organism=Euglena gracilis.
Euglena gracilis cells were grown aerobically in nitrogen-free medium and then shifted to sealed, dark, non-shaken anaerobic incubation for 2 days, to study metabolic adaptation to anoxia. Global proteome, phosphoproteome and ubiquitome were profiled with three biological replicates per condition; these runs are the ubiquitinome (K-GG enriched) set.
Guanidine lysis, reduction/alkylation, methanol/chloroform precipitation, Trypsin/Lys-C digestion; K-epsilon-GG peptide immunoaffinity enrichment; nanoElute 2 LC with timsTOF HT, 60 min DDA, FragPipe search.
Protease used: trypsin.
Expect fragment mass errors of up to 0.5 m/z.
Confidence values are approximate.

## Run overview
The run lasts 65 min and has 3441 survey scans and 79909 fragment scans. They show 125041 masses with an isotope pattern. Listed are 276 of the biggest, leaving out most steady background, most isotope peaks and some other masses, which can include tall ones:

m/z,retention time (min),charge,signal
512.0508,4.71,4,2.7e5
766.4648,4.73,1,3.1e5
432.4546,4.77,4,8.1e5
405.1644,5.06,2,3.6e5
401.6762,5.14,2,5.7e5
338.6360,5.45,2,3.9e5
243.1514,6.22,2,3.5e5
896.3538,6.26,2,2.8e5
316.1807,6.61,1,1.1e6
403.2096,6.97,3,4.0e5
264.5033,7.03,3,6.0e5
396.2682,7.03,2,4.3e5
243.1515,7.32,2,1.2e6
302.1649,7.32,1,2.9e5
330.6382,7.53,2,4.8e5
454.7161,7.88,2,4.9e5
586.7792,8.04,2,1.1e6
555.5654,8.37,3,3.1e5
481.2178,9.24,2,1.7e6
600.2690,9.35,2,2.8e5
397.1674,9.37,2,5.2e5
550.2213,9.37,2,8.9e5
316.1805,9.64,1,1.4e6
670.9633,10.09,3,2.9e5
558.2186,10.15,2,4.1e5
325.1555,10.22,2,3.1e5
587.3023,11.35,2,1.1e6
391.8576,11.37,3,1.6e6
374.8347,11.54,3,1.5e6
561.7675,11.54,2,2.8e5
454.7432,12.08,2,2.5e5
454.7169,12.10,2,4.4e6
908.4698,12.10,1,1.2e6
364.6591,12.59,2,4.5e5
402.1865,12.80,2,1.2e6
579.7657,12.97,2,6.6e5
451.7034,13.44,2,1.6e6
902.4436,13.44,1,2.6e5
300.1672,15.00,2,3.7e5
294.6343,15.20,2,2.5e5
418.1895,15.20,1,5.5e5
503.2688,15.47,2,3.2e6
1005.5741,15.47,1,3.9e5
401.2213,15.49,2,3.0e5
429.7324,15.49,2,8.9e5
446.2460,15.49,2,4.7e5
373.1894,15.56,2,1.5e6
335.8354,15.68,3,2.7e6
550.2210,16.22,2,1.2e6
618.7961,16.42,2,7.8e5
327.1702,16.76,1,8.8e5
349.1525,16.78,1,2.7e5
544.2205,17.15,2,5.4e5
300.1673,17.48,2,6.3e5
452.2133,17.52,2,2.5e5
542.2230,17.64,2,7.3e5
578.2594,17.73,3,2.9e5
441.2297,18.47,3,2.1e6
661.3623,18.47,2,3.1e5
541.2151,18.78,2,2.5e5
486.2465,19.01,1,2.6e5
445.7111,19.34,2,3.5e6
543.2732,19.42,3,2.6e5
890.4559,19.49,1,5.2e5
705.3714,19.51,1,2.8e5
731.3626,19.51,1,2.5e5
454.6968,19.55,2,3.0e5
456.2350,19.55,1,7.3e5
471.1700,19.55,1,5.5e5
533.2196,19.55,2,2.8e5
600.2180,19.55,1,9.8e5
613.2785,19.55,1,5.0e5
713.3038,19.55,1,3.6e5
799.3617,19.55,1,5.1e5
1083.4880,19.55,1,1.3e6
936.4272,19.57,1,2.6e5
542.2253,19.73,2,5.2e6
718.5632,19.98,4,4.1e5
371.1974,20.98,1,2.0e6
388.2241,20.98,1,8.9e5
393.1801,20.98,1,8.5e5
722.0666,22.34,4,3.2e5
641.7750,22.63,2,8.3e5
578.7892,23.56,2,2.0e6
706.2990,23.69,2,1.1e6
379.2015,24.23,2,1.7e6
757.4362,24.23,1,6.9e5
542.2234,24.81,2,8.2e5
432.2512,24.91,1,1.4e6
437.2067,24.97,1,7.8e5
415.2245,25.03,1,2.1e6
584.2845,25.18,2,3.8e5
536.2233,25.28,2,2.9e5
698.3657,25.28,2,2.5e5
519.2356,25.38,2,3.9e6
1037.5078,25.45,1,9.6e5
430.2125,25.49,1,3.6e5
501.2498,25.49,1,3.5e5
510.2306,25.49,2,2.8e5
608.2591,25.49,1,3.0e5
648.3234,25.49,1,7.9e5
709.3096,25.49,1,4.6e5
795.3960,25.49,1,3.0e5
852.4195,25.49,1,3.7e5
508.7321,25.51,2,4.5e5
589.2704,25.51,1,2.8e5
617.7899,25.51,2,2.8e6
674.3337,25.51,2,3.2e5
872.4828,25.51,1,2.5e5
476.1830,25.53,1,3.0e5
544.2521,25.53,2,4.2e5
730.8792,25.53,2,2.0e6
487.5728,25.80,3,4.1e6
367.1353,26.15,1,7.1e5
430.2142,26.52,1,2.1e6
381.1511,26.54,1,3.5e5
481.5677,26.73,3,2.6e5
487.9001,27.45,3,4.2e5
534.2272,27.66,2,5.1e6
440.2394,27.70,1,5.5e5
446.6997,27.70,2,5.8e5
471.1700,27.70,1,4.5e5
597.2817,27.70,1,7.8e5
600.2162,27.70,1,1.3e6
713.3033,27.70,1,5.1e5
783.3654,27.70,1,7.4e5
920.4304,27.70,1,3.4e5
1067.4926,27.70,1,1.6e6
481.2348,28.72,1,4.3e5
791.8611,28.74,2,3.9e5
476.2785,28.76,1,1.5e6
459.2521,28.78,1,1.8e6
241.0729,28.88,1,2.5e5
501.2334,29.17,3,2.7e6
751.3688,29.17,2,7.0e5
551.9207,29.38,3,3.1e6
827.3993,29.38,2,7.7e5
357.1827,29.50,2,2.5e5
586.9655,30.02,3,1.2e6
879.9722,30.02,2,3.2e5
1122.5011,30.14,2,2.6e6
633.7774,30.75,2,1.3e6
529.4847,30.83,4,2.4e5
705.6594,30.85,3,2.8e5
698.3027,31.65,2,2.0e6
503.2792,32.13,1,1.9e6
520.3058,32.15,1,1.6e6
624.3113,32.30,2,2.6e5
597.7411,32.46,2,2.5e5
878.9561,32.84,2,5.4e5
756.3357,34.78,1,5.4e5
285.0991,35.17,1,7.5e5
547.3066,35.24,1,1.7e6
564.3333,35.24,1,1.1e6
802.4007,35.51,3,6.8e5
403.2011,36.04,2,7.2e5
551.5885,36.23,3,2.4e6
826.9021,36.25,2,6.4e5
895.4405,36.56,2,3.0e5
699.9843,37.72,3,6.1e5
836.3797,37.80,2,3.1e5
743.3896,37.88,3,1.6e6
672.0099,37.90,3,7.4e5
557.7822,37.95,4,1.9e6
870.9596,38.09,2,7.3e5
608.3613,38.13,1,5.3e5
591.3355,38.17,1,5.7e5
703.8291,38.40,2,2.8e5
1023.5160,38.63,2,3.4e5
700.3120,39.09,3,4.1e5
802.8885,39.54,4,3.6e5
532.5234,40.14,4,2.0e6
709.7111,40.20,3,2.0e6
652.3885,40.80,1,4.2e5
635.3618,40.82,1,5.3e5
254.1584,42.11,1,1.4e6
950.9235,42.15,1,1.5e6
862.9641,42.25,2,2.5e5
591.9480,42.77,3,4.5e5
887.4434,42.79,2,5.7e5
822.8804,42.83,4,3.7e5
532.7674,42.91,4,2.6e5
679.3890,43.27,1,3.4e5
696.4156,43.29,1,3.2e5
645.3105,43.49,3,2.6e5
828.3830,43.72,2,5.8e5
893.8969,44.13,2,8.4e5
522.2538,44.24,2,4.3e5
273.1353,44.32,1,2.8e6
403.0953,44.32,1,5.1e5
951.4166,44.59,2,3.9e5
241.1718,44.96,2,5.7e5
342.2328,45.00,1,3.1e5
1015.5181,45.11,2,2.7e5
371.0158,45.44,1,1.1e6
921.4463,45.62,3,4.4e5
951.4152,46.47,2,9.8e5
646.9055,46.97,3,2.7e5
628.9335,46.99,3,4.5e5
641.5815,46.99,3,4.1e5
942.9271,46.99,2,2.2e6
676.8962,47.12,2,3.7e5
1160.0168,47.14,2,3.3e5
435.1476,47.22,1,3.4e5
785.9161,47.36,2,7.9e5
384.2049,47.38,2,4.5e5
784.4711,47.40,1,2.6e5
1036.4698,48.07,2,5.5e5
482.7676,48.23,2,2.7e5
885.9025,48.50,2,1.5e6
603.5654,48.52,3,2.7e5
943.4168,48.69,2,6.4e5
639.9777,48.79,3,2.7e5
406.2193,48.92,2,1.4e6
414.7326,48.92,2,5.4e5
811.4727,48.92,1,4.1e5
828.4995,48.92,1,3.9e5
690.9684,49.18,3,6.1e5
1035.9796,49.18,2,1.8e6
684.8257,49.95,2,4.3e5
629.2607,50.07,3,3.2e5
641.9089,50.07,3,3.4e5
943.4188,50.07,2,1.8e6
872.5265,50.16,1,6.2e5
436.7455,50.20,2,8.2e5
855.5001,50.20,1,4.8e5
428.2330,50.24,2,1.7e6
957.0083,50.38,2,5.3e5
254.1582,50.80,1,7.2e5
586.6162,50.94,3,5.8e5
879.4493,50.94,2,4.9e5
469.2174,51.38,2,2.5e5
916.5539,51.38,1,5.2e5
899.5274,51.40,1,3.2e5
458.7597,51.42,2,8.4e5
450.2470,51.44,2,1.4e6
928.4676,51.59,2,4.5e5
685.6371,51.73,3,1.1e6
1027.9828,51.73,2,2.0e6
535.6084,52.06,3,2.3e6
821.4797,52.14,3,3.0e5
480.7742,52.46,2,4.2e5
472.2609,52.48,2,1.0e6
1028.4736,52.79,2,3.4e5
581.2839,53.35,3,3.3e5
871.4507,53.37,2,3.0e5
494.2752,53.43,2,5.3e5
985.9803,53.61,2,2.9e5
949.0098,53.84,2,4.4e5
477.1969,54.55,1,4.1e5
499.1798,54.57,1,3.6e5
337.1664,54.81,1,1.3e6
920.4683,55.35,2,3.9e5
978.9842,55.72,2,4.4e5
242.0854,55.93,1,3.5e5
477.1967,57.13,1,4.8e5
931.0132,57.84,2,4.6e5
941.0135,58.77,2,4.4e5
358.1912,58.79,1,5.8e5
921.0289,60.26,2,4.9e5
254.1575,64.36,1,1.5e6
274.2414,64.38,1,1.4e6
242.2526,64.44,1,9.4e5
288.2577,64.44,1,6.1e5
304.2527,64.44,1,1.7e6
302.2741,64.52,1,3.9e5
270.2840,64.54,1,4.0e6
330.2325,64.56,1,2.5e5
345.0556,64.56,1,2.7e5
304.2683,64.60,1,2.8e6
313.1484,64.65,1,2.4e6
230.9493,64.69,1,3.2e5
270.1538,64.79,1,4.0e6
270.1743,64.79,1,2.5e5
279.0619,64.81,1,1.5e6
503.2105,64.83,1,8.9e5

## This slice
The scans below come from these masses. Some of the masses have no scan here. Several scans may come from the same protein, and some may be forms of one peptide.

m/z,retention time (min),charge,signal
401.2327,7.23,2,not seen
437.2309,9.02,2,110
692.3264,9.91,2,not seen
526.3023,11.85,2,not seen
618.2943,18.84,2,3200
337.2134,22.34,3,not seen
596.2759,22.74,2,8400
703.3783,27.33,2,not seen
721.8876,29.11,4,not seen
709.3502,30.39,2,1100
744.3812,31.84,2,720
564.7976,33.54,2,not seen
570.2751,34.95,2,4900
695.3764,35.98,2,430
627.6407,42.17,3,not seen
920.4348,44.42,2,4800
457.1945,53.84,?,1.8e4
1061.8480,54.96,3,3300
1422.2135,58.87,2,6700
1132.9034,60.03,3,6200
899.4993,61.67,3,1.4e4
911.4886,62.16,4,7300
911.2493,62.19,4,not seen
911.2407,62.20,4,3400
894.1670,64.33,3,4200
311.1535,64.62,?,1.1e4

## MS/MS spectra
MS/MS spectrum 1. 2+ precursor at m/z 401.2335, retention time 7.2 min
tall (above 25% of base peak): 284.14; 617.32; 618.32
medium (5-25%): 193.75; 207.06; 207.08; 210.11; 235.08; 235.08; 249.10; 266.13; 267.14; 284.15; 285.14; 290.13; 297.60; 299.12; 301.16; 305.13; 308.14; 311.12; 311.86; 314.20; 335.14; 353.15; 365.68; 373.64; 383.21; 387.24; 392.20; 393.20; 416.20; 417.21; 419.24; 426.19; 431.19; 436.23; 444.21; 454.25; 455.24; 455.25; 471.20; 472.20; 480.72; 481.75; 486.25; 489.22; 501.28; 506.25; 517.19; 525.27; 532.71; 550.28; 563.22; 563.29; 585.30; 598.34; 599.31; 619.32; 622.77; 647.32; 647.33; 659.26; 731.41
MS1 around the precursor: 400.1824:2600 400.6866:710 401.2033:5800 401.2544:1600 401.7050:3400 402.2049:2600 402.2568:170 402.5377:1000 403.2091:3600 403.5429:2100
Matched peaks: 284.14 (y2); 383.21 (y3); 454.25 (y4); 617.32 (y5); 365.68 (y6 2+); 419.24 (b4); 266.13 (y2-H2O); 599.31 (y5-H2O); 455.24 (y4 M+1); 618.32 (y5 M+1)
Potential peptides:
- AIYAVHK [90%]
Source protein: 60S large subunit ribosomal protein uL6 (A0A7L5NU69, Euglena gracilis)

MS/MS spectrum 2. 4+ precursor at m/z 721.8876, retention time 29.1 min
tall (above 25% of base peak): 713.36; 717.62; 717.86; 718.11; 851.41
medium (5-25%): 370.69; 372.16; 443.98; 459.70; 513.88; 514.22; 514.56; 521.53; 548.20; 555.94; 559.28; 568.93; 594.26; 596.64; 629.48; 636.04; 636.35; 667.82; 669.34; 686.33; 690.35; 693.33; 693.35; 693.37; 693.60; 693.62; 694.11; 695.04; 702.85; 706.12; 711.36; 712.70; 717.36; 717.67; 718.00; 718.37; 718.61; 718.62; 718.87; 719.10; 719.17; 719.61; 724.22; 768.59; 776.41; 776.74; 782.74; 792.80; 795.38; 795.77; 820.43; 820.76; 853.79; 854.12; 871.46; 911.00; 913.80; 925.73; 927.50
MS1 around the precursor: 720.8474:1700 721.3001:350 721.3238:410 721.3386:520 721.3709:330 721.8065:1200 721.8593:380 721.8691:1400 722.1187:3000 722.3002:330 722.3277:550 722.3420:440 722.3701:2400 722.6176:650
Matched peaks: 594.26 (y5); 693.62 (y6); 851.41 (y8); 717.86 (parent-H2O 4+)
Potential peptides:
- NPNTIKNYSILLRYQSKTGVM[+15.9949]NVSK [95%]
Source protein: 60S ribosomal protein L18a (A0A7L5NT23, Euglena gracilis)

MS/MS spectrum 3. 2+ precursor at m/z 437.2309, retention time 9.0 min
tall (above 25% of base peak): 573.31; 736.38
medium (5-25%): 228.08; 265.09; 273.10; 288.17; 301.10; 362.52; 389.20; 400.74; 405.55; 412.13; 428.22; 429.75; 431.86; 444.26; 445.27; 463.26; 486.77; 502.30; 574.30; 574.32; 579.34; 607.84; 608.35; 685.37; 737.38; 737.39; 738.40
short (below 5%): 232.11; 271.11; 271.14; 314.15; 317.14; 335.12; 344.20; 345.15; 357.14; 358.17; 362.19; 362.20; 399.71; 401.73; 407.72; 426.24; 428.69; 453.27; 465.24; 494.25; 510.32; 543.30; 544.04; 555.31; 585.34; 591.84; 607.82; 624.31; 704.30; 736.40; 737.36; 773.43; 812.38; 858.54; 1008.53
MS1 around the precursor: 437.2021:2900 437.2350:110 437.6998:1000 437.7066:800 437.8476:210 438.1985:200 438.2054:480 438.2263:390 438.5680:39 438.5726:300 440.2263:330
Matched peaks: 232.11 (y2); 444.26 (y4); 573.31 (y5); 736.38 (y6); 301.10 (b2); 543.30 (b4); 314.15 (y3-NH3); 555.31 (y5-H2O); 412.13 (b3-H2O); 624.31 (b5-H2O); 273.10 (a2); 574.30 (y5 M+1)
Potential peptides:
- HYEIVGR [99%]
Source protein: 60S ribosomal protein L18a (A0A7L5NT23, Euglena gracilis)

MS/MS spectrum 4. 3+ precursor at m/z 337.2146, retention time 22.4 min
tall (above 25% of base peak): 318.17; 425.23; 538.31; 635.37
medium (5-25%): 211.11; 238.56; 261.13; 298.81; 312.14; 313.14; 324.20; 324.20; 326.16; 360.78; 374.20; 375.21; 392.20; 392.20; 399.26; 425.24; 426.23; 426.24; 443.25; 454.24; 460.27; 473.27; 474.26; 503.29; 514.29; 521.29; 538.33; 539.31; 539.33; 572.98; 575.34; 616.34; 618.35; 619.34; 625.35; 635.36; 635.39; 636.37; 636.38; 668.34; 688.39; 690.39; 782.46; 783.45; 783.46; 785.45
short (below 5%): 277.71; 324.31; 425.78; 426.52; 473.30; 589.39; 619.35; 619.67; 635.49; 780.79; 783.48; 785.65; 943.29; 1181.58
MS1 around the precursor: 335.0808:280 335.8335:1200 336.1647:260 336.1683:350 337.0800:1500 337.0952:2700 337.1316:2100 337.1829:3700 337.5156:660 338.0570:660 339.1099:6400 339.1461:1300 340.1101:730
Matched peaks: 312.14 (y2); 425.23 (y3); 538.31 (y4); 635.37 (y5); 318.17 (y5 2+); 782.46 (y6); 392.20 (y6 2+); 375.21 (b3); 521.29 (y4-NH3); 618.35 (y5-NH3); 211.11 (b2-NH3); 454.24 (b4-H2O)
Potential peptides:
- VKFPLLHR [99%]
Source protein: 60S ribosomal protein L18a (A0A7L5NT23, Euglena gracilis)

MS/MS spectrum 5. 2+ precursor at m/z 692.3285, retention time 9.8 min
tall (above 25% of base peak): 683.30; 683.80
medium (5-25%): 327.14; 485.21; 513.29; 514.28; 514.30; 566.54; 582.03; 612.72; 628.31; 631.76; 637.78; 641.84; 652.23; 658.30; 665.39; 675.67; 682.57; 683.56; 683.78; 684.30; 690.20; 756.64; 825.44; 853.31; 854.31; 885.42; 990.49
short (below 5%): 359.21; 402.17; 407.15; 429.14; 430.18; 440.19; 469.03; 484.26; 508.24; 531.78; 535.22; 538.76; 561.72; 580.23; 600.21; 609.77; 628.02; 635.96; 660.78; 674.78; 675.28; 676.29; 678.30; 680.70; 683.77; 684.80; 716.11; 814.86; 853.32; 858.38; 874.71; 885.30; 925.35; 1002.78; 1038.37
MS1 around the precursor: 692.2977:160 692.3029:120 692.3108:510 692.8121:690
Matched peaks: no assignments
Potential peptides: unassigned

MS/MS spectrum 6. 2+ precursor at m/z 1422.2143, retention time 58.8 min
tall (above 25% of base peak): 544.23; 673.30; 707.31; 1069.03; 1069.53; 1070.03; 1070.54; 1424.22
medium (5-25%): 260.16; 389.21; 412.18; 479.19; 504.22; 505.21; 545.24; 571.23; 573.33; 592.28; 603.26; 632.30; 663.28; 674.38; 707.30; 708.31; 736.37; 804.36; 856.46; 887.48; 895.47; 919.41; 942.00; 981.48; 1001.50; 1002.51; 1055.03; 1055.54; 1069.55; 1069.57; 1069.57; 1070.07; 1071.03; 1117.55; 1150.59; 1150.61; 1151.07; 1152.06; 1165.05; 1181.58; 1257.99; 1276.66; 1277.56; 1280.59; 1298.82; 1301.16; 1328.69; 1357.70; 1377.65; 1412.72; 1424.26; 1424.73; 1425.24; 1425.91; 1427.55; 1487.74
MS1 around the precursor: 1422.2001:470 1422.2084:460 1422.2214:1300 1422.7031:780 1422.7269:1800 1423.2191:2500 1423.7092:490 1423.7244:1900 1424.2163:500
Matched peaks: 260.16 (y2); 389.21 (y3); 573.33 (y5); 674.38 (y6); 1001.50 (y9); 1069.03 (y21 2+); 1150.61 (y22 2+); 544.23 (b5); 707.31 (b6); 804.36 (b7); 1277.56 (b12); 1487.74 (b14); 545.24 (b5 M+1); 1002.51 (y9 M+1)
Potential peptides:
- DLDSLYPGGPFDPLGLANDPDTLAELK [90%]
Source protein: Chloroplast light-harvesting complex II protein Lhcbm5 (A4QPI2, Euglena gracilis)

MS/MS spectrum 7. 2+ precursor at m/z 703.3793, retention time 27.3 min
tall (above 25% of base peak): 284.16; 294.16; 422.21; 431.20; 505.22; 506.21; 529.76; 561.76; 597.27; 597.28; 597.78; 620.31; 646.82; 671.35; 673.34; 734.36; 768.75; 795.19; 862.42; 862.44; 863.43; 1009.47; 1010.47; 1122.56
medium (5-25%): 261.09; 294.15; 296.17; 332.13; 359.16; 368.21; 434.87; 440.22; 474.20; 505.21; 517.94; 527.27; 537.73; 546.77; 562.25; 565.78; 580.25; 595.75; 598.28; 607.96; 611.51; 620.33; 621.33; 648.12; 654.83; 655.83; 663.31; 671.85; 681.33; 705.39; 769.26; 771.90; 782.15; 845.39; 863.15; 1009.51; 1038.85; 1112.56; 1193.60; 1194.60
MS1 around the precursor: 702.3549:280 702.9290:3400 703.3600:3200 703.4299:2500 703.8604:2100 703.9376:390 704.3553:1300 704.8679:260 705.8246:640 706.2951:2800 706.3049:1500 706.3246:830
Matched peaks: 294.16 (y2); 422.21 (y3); 620.31 (y5); 734.36 (y6); 862.42 (y7); 1009.47 (y8); 1122.56 (y9); 561.76 (y9 2+); 1193.60 (y10); 597.27 (y10 2+); 646.82 (y11 2+); 284.16 (b3); 1112.56 (b10); 506.21 (y4-NH3); 845.39 (y7-NH3); 505.21 (y4-H2O or y8 2+); 1194.60 (y10 M+1)
Potential peptides:
- LVAIM[+15.9949]QNPTQFK [99%]
Source protein: 40S small subunit ribosomal protein uS13 (A0A7L5NT00, Euglena gracilis)

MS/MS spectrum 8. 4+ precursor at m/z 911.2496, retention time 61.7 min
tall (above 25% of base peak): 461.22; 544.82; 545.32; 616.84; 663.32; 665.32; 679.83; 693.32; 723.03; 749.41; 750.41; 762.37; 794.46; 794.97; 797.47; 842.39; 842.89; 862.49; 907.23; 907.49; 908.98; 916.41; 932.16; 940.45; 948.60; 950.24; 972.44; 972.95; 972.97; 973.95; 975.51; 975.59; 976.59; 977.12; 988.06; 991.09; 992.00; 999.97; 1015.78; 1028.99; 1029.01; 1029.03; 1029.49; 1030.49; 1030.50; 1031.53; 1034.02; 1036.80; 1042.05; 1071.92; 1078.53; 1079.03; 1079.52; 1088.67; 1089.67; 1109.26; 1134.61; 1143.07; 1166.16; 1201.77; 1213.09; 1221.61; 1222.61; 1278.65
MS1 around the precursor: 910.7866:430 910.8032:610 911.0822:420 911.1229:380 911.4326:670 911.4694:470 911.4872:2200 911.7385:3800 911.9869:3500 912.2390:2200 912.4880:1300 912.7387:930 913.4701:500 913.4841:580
Matched peaks: 842.39 (y17 2+); 1029.01 (y20 2+); 1078.53 (y21 2+); 1221.61 (y24 2+); 749.41 (b7); 862.49 (b8); 975.59 (b9); 1088.67 (b10); 544.82 (b10 2+); 1201.77 (b11); 794.46 (b15 2+); 1166.16 (b34 3+); 976.59 (b9 M+1)
Potential peptides:
- LVHAQSILLILGTQVLLM[+15.9949]GAAEAYRTGNGLGNFGK [90%]
Source protein: Chloroplast light-harvesting complex II protein Lhcbm5 (A4QPI2, Euglena gracilis)

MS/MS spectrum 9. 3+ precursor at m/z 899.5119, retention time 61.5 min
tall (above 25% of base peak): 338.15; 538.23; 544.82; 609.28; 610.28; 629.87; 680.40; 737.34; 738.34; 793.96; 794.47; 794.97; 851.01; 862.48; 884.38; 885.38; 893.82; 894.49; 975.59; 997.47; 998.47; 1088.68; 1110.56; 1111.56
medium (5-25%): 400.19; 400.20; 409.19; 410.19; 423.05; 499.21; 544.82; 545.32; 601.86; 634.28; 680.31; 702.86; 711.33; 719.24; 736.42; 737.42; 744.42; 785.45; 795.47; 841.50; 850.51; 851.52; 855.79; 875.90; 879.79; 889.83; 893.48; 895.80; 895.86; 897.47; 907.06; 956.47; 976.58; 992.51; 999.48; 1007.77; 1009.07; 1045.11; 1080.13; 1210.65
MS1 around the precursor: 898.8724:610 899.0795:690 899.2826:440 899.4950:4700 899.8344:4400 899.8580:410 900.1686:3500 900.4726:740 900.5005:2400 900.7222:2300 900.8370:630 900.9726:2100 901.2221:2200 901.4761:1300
Compared with scan 8, this peptide measures about 945.46 Da lighter. Recurring here: scan 8's b8, b9, b10, b10 2+ and b15 2+.
Matched peaks: 338.15 (y2); 409.19 (y3); 538.23 (y4); 609.28 (y5); 680.31 (y6); 737.34 (y7); 884.38 (y8); 997.47 (y9); 499.21 (y9 2+); 1110.56 (y10); 862.48 (b8); 975.59 (b9); 1088.68 (b10); 544.82 (b10 2+); 629.87 (b12 2+); 744.42 (b14 2+); 794.47 (b15 2+); 851.01 (b16 2+); 907.06 (b17 2+); 1009.07 (b19 2+); 1045.11 (b20 2+); 1080.13 (b21 2+); 841.50 (b16-H2O 2+); 893.82 (parent-H2O 3+); 610.28 (y5 M+1); 885.38 (y8 M+1); 998.47 (y9 M+1)
Potential peptides:
- LVHAQSILLILGTQVLLM[+15.9949]GAAEAYR [99%]
Source protein: Chloroplast light-harvesting complex II protein Lhcbm5 (A4QPI2, Euglena gracilis)

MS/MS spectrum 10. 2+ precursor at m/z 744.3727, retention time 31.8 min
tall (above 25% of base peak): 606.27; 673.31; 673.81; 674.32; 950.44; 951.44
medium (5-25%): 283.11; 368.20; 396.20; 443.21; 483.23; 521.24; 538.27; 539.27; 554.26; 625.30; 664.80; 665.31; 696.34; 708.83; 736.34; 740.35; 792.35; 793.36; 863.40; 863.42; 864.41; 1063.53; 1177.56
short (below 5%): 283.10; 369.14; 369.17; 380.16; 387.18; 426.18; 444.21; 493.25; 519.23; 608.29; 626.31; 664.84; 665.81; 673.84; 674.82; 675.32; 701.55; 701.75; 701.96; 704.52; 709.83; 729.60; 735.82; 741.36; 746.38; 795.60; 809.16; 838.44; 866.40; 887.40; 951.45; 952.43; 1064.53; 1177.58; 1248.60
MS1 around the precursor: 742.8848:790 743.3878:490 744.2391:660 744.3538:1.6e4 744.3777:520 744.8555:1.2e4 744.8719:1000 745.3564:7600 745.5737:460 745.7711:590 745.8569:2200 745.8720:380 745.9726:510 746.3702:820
Matched peaks: 443.21 (y4); 606.27 (y5); 792.35 (y6); 863.40 (y7); 950.44 (y8); 1063.53 (y9); 1177.56 (y10); 1248.60 (y11); 673.31 (y12 2+); 708.83 (y13 2+); 538.27 (b6); 625.30 (b7); 696.34 (b8); 368.20 (y3-H2O); 426.18 (y4-NH3); 521.24 (b6-NH3); 608.29 (b7-NH3); 283.11 (a4); 664.80 (y12-H2O 2+ or y12-NH3 2+); 444.21 (y4 M+1); 626.31 (b7 M+1); 793.36 (y6 M+1); 951.44 (y8 M+1); 1064.53 (y9 M+1)
Potential peptides:
- AAPANLSAWYGPNR [99%]
Source protein: Chloroplast light-harvesting complex II protein Lhcbm5 (A4QPI2, Euglena gracilis)

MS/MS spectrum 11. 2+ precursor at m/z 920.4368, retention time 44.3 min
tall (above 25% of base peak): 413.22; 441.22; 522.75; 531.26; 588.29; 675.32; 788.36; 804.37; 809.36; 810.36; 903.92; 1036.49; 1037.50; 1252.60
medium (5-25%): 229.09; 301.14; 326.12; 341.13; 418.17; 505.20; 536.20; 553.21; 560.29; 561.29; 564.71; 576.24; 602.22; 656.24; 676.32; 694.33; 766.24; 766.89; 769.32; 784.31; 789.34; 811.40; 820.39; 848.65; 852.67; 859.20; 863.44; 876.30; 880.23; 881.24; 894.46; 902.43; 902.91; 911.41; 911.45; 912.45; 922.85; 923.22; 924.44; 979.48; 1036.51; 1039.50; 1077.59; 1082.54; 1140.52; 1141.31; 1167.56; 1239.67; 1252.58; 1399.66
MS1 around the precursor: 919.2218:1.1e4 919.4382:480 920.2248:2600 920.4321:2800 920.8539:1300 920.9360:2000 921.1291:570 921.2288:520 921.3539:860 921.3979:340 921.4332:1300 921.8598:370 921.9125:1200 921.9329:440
Matched peaks: 418.17 (y4); 531.26 (y5); 694.33 (y6); 809.36 (y7); 979.48 (y9); 1036.49 (y10); 1252.60 (y12); 1399.66 (y13); 441.22 (b5); 588.29 (b6); 675.32 (b7); 804.37 (b8); 229.09 (y2-NH3); 413.22 (a5); 560.29 (a6); 911.41 (parent-H2O 2+)
Potential peptides:
- AGAQIFSEGGLDYLGDAR [99%]
Source protein: Chloroplast light-harvesting complex II protein Lhcbm5 (A4QPI2, Euglena gracilis)

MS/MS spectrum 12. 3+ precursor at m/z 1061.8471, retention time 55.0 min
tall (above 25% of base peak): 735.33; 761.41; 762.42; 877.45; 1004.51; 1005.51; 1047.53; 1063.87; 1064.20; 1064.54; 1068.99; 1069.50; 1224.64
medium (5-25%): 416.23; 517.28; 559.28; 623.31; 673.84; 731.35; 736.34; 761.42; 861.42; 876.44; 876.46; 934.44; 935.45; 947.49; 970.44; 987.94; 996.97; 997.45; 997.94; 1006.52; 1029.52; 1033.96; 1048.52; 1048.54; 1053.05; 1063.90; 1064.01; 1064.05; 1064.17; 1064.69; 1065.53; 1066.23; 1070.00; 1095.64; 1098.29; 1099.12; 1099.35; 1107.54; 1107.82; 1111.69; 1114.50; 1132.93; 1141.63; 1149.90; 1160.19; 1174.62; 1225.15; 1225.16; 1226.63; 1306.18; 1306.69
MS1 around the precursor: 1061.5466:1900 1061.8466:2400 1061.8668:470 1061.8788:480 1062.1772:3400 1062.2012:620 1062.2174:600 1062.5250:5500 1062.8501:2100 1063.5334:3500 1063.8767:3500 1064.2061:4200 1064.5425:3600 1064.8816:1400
Matched peaks: 416.23 (y3); 517.28 (y4); 761.41 (y6); 876.44 (y7); 947.49 (y8); 1004.51 (y9); 559.28 (y10 2+); 1174.62 (y11); 623.31 (y12 2+); 673.84 (y13 2+); 1069.50 (y20 2+); 1047.53 (b10); 970.44 (b18 2+); 1033.96 (b20 2+); 1029.52 (b10-H2O); 934.44 (b9 or y17 2+); 1048.52 (b10 M+1)
Potential peptides:
- SVPSYLTGELPGDYGWDTAGLGADPFTLQR [90%]
Source protein: Chloroplast light-harvesting complex II protein Lhcbm5 (A4QPI2, Euglena gracilis)

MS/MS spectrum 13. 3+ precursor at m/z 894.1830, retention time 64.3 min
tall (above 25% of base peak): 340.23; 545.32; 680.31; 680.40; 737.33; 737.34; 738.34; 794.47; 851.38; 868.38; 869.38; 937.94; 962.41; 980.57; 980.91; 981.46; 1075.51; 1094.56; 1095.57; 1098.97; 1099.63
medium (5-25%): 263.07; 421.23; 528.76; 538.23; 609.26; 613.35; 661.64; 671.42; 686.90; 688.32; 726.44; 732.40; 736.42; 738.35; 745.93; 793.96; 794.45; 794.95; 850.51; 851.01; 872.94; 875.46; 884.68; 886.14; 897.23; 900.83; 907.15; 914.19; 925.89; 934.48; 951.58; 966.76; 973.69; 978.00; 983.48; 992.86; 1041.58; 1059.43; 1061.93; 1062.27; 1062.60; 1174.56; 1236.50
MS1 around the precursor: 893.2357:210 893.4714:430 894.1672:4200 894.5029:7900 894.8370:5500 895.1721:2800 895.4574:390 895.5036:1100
Against scan 9, the neutral mass is about 15.99 Da lighter. Shared peaks include scan 9's b15 2+, b16 2+, b17 2+, y4, y5, y6 and y7. Shifted by that mass: scan 9's y8 to 868.38, y9 to 981.46, y10 to 1094.56.
Matched peaks: 538.23 (y4); 609.26 (y5); 680.31 (y6); 737.33 (y7); 868.38 (y8); 981.46 (y9); 1094.56 (y10); 661.64 (y12 2+); 966.76 (y18 2+); 421.23 (b4); 794.47 (b15 2+); 850.51 (b16 2+); 907.15 (b17 2+); 851.38 (y8-NH3); 732.40 (b7-NH3); 671.42 (b13-H2O 2+); 869.38 (y8 M+1); 1095.57 (y10 M+1)
Potential peptides:
- LVHAQSILLILGTQVLLMGAAEAYR [90%]
Source protein: Chloroplast light-harvesting complex II protein Lhcbm5 (A4QPI2, Euglena gracilis)

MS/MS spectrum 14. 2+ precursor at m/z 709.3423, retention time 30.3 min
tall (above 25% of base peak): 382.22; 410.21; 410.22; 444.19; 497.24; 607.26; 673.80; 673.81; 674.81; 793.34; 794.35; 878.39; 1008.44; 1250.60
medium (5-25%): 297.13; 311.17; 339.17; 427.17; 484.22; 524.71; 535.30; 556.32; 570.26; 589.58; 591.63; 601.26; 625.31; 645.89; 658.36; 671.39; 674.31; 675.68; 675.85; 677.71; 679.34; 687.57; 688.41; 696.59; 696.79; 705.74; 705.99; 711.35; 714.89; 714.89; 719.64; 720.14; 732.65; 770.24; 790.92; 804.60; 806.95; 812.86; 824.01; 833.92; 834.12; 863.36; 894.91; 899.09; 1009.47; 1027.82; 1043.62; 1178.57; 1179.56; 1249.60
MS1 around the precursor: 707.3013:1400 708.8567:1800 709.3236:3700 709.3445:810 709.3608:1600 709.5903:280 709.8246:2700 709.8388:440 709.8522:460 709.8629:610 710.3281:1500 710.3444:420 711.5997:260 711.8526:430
Matched peaks: 444.19 (y4); 607.26 (y5); 793.34 (y6); 1008.44 (y8); 1178.57 (y10); 1249.60 (y11); 673.81 (y12 2+); 297.13 (b4); 410.21 (b5); 497.24 (b6); 625.31 (b7); 427.17 (y4-NH3); 382.22 (a5); 1009.47 (y8 M+1)
Potential peptides:
- APAGLSQWYGPDR [99%]
Source protein: Chloroplast light-harvesting complex II protein Lhcbm5 (A4QPI2, Euglena gracilis)

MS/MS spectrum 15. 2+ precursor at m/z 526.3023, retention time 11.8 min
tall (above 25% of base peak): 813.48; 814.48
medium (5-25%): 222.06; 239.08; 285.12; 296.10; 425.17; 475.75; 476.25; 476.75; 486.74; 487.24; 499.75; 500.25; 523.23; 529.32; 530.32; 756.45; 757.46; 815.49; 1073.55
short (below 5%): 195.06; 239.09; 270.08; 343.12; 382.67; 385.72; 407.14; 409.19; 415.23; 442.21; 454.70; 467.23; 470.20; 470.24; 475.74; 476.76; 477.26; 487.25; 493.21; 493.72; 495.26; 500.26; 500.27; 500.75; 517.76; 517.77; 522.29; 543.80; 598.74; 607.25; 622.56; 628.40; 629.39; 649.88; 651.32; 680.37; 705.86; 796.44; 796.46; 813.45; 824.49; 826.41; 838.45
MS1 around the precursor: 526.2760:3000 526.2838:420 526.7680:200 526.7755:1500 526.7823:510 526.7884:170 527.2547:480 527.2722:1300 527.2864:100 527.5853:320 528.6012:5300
Matched peaks: 529.32 (y4); 628.40 (y5); 756.45 (y6); 813.48 (y7); 475.75 (y8 2+); 239.08 (b2); 296.10 (b3); 523.23 (b5); 796.46 (y7-NH3); 222.06 (b2-NH3); 495.26 (a5); 814.48 (y7 M+1)
Potential peptides:
- THGQVLQIR [99%]
Source protein: 60S ribosomal protein L18a (A0A7L5NT23, Euglena gracilis)

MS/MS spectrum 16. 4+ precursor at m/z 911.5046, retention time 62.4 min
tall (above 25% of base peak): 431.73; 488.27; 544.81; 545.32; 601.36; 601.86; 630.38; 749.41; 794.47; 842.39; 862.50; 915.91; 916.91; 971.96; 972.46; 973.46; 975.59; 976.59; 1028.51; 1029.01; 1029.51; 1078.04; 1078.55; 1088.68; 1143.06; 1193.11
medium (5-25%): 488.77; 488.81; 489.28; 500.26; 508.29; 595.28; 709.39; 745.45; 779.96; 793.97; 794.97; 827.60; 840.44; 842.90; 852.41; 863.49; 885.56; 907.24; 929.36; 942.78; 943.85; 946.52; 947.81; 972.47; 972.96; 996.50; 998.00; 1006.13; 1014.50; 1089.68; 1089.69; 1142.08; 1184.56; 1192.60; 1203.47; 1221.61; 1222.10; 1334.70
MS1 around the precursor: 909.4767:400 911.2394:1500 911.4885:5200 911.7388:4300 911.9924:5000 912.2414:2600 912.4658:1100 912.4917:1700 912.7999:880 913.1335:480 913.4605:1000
Matched peaks: 842.39 (y17 2+); 915.91 (y18 2+); 972.46 (y19 2+); 1028.51 (y20 2+); 1078.55 (y21 2+); 1142.08 (y22 2+); 1192.60 (y23 2+); 1221.61 (y24 2+); 852.41 (y25 3+); 749.41 (b7); 862.50 (b8); 431.73 (b8 2+); 975.59 (b9); 488.27 (b9 2+); 1088.68 (b10); 544.81 (b10 2+); 601.36 (b11 2+); 793.97 (b15 2+); 946.52 (y10-H2O or b27 3+); 1089.68 (b10 M+1)
Potential peptides:
- LVHAQSILLILGTQVLLM[+15.9949]GAAEAYRTGNGLGNFGK via the M+1 peak [45%]
- LVHAQSILLILGTQVLLM[+15.9949]GAAEAYRTGN[+0.9840]GLGNFGK [30%]
- LVHAQSILLILGTQVLLM[+15.9949]GAAEAYRTGNGLGN[+0.9840]FGK [10%]
Source protein: Chloroplast light-harvesting complex II protein Lhcbm5 (A4QPI2, Euglena gracilis)

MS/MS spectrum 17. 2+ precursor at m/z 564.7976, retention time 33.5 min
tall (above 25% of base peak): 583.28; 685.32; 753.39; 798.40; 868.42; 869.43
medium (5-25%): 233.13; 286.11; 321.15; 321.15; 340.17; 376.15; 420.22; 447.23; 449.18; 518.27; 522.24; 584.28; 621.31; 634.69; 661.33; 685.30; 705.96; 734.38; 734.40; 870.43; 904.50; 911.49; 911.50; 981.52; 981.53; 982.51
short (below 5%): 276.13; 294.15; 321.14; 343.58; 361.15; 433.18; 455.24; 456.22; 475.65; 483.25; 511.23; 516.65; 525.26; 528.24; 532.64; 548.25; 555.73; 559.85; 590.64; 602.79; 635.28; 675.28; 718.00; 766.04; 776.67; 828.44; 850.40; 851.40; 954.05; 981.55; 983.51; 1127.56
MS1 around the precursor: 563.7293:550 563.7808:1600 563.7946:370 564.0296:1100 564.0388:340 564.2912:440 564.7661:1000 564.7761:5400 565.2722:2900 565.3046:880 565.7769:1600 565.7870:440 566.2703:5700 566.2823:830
Matched peaks: 321.15 (y3); 420.22 (y4); 583.28 (y5); 753.39 (y7); 868.42 (y8); 981.52 (y9); 376.15 (b3); 433.18 (b4); 982.51 (b9); 850.40 (y8-H2O); 528.24 (b5-H2O); 233.13 (a2); 518.27 (a5); 584.28 (y5 M+1); 869.43 (y8 M+1); 983.51 (b9 M+1)
Potential peptides:
- FLDGIYVSSK [99%]
Source protein: 60S large subunit ribosomal protein uL6 (A0A7L5NU69, Euglena gracilis)

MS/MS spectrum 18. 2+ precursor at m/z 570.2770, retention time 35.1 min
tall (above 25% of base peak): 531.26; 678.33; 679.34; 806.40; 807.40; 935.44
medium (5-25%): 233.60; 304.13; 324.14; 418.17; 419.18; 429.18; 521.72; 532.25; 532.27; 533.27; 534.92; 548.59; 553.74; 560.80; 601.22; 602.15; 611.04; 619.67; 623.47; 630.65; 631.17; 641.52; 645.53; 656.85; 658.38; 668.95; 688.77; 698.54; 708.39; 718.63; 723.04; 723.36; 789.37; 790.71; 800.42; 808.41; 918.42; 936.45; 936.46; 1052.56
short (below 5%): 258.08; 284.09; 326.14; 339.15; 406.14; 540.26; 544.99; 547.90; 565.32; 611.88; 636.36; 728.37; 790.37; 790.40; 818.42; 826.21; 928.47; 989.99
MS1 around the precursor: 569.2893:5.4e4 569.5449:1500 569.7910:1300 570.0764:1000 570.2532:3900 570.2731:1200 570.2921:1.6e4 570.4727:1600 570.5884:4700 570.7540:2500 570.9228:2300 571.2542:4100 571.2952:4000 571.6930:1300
Matched peaks: 304.13 (y2); 418.17 (y3); 531.26 (y4); 678.33 (y5); 806.40 (y6); 935.44 (y7); 789.37 (y6-NH3); 918.42 (y7-NH3); 818.42 (b7-H2O); 419.18 (y3 M+1); 532.25 (y4 M+1); 679.34 (y5 M+1); 790.37 (y6-NH3 M+1); 807.40 (y6 M+1); 936.45 (y7 M+1)
Potential peptides:
- GFEQFLNER [99%]
Source protein: Large ribosomal subunit protein eL22 (A0A7L5NWK6, Euglena gracilis)

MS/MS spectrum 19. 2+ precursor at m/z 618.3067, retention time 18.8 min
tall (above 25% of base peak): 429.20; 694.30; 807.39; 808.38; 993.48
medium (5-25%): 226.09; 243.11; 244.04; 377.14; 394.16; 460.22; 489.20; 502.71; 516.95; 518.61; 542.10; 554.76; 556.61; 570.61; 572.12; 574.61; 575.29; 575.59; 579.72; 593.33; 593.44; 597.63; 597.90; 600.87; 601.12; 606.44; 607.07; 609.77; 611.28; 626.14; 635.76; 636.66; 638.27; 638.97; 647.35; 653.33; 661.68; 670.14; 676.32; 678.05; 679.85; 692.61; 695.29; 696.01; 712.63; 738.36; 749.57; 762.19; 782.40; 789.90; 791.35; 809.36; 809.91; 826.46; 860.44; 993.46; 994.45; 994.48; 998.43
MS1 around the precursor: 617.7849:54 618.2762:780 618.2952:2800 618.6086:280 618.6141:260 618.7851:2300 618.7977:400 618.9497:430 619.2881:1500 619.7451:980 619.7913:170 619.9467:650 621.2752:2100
Matched peaks: 377.14 (y3); 694.30 (y6); 807.39 (y7); 993.48 (y8); 243.11 (b2); 429.20 (b3); 676.32 (y6-H2O); 226.09 (b2-NH3); 695.29 (y6 M+1); 808.38 (y7 M+1); 994.45 (y8 M+1)
Potential peptides:
- NKWLGPYSDR [65%]
Source protein: Chloroplast light-harvesting complex II protein Lhcbm5 (A4QPI2, Euglena gracilis), if the peptide is right

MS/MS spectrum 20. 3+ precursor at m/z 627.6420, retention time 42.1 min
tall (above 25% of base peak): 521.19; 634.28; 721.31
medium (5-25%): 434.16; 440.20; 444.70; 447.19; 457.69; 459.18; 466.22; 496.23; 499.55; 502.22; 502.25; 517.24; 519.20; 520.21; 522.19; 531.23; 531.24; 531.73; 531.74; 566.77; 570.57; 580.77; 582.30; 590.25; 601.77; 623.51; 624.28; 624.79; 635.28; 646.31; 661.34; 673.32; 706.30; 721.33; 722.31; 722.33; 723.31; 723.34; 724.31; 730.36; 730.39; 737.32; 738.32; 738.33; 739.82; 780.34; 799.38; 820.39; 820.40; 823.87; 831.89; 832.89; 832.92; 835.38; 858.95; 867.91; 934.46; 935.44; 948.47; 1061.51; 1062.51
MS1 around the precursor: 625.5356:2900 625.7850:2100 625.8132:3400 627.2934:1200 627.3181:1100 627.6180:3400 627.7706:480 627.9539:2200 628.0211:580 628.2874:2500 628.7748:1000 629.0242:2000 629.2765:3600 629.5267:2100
Matched peaks: 434.16 (y4); 521.19 (y5); 634.28 (y6); 721.31 (y7); 820.40 (y8); 934.46 (y9); 646.31 (y12 2+); 831.89 (y15 2+); 590.25 (b5); 737.32 (b6); 1061.51 (b9); 531.73 (b9 2+); 580.77 (b10 2+); 624.28 (b11 2+); 867.91 (b16 2+ or y16 2+); 635.28 (y6 M+1); 738.32 (b6 M+1)
Potential peptides:
- FAYAHFPINVSISDDGK [99%]
Source protein: 60S large subunit ribosomal protein uL6 (A0A7L5NU69, Euglena gracilis)

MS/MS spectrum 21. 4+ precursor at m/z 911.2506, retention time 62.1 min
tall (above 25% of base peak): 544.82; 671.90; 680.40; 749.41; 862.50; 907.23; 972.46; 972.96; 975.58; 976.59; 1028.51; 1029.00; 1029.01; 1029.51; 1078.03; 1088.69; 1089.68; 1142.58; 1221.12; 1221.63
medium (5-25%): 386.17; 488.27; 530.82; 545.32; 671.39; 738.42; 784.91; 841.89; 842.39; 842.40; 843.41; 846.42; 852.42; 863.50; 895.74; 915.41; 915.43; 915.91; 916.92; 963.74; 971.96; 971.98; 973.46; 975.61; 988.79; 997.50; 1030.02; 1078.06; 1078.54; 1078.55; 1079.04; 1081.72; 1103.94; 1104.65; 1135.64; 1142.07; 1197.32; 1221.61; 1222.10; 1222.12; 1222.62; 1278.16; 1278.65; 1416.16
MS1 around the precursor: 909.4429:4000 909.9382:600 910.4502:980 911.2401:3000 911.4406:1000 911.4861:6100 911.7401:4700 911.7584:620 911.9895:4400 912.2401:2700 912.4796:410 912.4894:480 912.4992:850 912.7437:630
The same precursor as scan 8 and at about the same time. Recurring here: scan 8's b7, b8, b9, b10, b10 2+, y17 2+ and y24 2+.
Matched peaks: 842.39 (y17 2+); 915.41 (y18 2+); 972.46 (y19 2+); 1028.51 (y20 2+); 1078.03 (y21 2+); 1142.58 (y22 2+); 1221.12 (y24 2+); 852.42 (y25 3+); 749.41 (b7); 862.50 (b8); 975.58 (b9); 488.27 (b9 2+); 1088.69 (b10); 544.82 (b10 2+); 907.23 (b17 2+); 1135.64 (b22-H2O 2+); 1089.68 (b10 M+1)
Potential peptides:
- LVHAQSILLILGTQVLLM[+15.9949]GAAEAYRTGNGLGNFGK [90%]
Source protein: Chloroplast light-harvesting complex II protein Lhcbm5 (A4QPI2, Euglena gracilis)

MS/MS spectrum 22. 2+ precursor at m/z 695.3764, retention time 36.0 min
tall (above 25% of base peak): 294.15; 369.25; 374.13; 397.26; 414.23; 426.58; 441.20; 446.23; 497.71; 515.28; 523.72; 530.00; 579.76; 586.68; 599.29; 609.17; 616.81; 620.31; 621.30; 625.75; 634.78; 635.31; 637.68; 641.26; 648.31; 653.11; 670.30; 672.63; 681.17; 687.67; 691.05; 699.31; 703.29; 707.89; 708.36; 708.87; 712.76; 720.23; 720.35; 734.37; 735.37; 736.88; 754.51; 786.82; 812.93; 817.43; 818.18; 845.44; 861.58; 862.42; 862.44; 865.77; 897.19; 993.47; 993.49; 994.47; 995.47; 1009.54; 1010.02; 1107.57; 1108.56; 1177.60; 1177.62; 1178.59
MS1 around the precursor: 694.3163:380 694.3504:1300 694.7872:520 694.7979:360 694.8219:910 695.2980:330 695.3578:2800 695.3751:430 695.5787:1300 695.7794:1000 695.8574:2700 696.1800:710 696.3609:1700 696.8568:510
Compared with scan 7, the neutral mass is about 16.01 Da lighter. Recurring here: scan 7's y2, y5, y6 and y7. Shifted by that mass: that scan's y8 to 993.49, y10 to 1177.60.
Matched peaks: 294.15 (y2); 620.31 (y5); 734.37 (y6); 862.42 (y7); 993.49 (y8); 497.71 (y8 2+); 1177.60 (y10); 397.26 (b4); 621.30 (y5 M+1); 735.37 (y6 M+1)
Potential peptides:
- LVAIMQNPTQFK [99%]
Source protein: 40S small subunit ribosomal protein uS13 (A0A7L5NT00, Euglena gracilis)

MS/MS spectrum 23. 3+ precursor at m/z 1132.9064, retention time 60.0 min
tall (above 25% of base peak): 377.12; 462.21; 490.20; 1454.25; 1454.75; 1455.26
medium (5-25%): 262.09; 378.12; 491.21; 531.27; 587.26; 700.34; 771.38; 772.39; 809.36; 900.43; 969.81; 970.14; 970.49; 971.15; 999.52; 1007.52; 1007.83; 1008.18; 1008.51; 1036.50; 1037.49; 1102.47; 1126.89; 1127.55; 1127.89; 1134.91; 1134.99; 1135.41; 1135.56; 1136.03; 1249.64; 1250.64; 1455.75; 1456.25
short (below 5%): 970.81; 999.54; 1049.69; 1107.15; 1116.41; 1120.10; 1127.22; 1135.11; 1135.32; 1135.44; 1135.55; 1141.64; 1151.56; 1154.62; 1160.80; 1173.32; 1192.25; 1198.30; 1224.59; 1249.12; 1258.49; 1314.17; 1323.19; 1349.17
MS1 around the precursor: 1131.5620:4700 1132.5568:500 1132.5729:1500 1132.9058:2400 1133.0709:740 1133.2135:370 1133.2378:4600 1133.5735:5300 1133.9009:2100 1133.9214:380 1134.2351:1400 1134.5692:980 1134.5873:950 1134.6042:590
Compared with scan 11, the neutral mass is about 1556.84 Da heavier. Shared peaks include scan 11's y5, y7 and y10.
Matched peaks: 531.27 (y5); 809.36 (y7); 1036.50 (y10); 1249.12 (y23 2+); 1349.17 (y25 2+); 1454.25 (y27 2+); 970.14 (y27 3+); 262.09 (b2); 377.12 (b3); 490.20 (b4); 587.26 (b5); 700.34 (b6); 771.38 (b7); 900.43 (b8); 999.52 (b18 2+); 462.21 (a4 or y8 2+); 378.12 (b3 M+1); 491.21 (b4 M+1); 1037.49 (y10 M+1)
Potential peptides:
- NFDIPIAEPVWFKAGAQIFSEGGLDYLGDAR [90%]
Source protein: Chloroplast light-harvesting complex II protein Lhcbm5 (A4QPI2, Euglena gracilis)

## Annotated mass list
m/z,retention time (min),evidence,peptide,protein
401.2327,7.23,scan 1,AIYAVHK,60S large subunit ribosomal protein uL6 (A0A7L5NU69)
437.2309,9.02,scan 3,HYEIVGR,60S ribosomal protein L18a (A0A7L5NT23)
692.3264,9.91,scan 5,unlabelled,-
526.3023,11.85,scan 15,THGQVLQIR,60S ribosomal protein L18a (A0A7L5NT23)
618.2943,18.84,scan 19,NKWLGPYSDR (uncertain),"Chloroplast light-harvesting complex II protein Lhcbm5 (A4QPI2), if the peptide is right"
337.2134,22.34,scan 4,VKFPLLHR,60S ribosomal protein L18a (A0A7L5NT23)
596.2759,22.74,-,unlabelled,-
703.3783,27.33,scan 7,LVAIM[+15.9949]QNPTQFK,40S small subunit ribosomal protein uS13 (A0A7L5NT00)
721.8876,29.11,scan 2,NPNTIKNYSILLRYQSKTGVM[+15.9949]NVSK,60S ribosomal protein L18a (A0A7L5NT23)
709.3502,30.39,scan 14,APAGLSQWYGPDR,Chloroplast light-harvesting complex II protein Lhcbm5 (A4QPI2)
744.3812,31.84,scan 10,AAPANLSAWYGPNR,Chloroplast light-harvesting complex II protein Lhcbm5 (A4QPI2)
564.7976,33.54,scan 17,FLDGIYVSSK,60S large subunit ribosomal protein uL6 (A0A7L5NU69)
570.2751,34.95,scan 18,GFEQFLNER,Large ribosomal subunit protein eL22 (A0A7L5NWK6)
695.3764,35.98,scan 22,LVAIMQNPTQFK,40S small subunit ribosomal protein uS13 (A0A7L5NT00)
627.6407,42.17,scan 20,FAYAHFPINVSISDDGK,60S large subunit ribosomal protein uL6 (A0A7L5NU69)
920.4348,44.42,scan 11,AGAQIFSEGGLDYLGDAR,Chloroplast light-harvesting complex II protein Lhcbm5 (A4QPI2)
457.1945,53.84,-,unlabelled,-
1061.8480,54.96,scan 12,SVPSYLTGELPGDYGWDTAGLGADPFTLQR,Chloroplast light-harvesting complex II protein Lhcbm5 (A4QPI2)
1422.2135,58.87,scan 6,DLDSLYPGGPFDPLGLANDPDTLAELK,Chloroplast light-harvesting complex II protein Lhcbm5 (A4QPI2)
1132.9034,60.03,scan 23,NFDIPIAEPVWFKAGAQIFSEGGLDYLGDAR,Chloroplast light-harvesting complex II protein Lhcbm5 (A4QPI2)
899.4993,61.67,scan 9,LVHAQSILLILGTQVLLM[+15.9949]GAAEAYR,Chloroplast light-harvesting complex II protein Lhcbm5 (A4QPI2)
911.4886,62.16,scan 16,LVHAQSILLILGTQVLLM[+15.9949]GAAEAYRTGNGLGNFGK via the M+1 peak (modification uncertain),Chloroplast light-harvesting complex II protein Lhcbm5 (A4QPI2)
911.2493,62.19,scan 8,LVHAQSILLILGTQVLLM[+15.9949]GAAEAYRTGNGLGNFGK,Chloroplast light-harvesting complex II protein Lhcbm5 (A4QPI2)
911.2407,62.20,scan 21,LVHAQSILLILGTQVLLM[+15.9949]GAAEAYRTGNGLGNFGK,Chloroplast light-harvesting complex II protein Lhcbm5 (A4QPI2)
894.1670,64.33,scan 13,LVHAQSILLILGTQVLLMGAAEAYR,Chloroplast light-harvesting complex II protein Lhcbm5 (A4QPI2)
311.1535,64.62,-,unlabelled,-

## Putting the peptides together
- Scans 1, 17 and 20: 3 peptides of 60S large subunit ribosomal protein uL6 (A0A7L5NU69, Euglena gracilis). These scans cover residues 3-9, 94-110 and 177-186 of its 193 residues.
- Scans 2, 3, 4 and 15: 4 peptides of 60S ribosomal protein L18a (A0A7L5NT23, Euglena gracilis). These scans cover residues 9-15, 57-65, 71-95 and 150-157 of its 182 residues.
- Scans 6, 8, 9, 10, 11, 12, 13, 14, 16, 21 and 23: 8 peptides of Chloroplast light-harvesting complex II protein Lhcbm5 (A4QPI2, Euglena gracilis). These scans cover residues 218-230, 298-390, 460-473 and 484-513 of its 695 residues. Scan 19 may belong here too.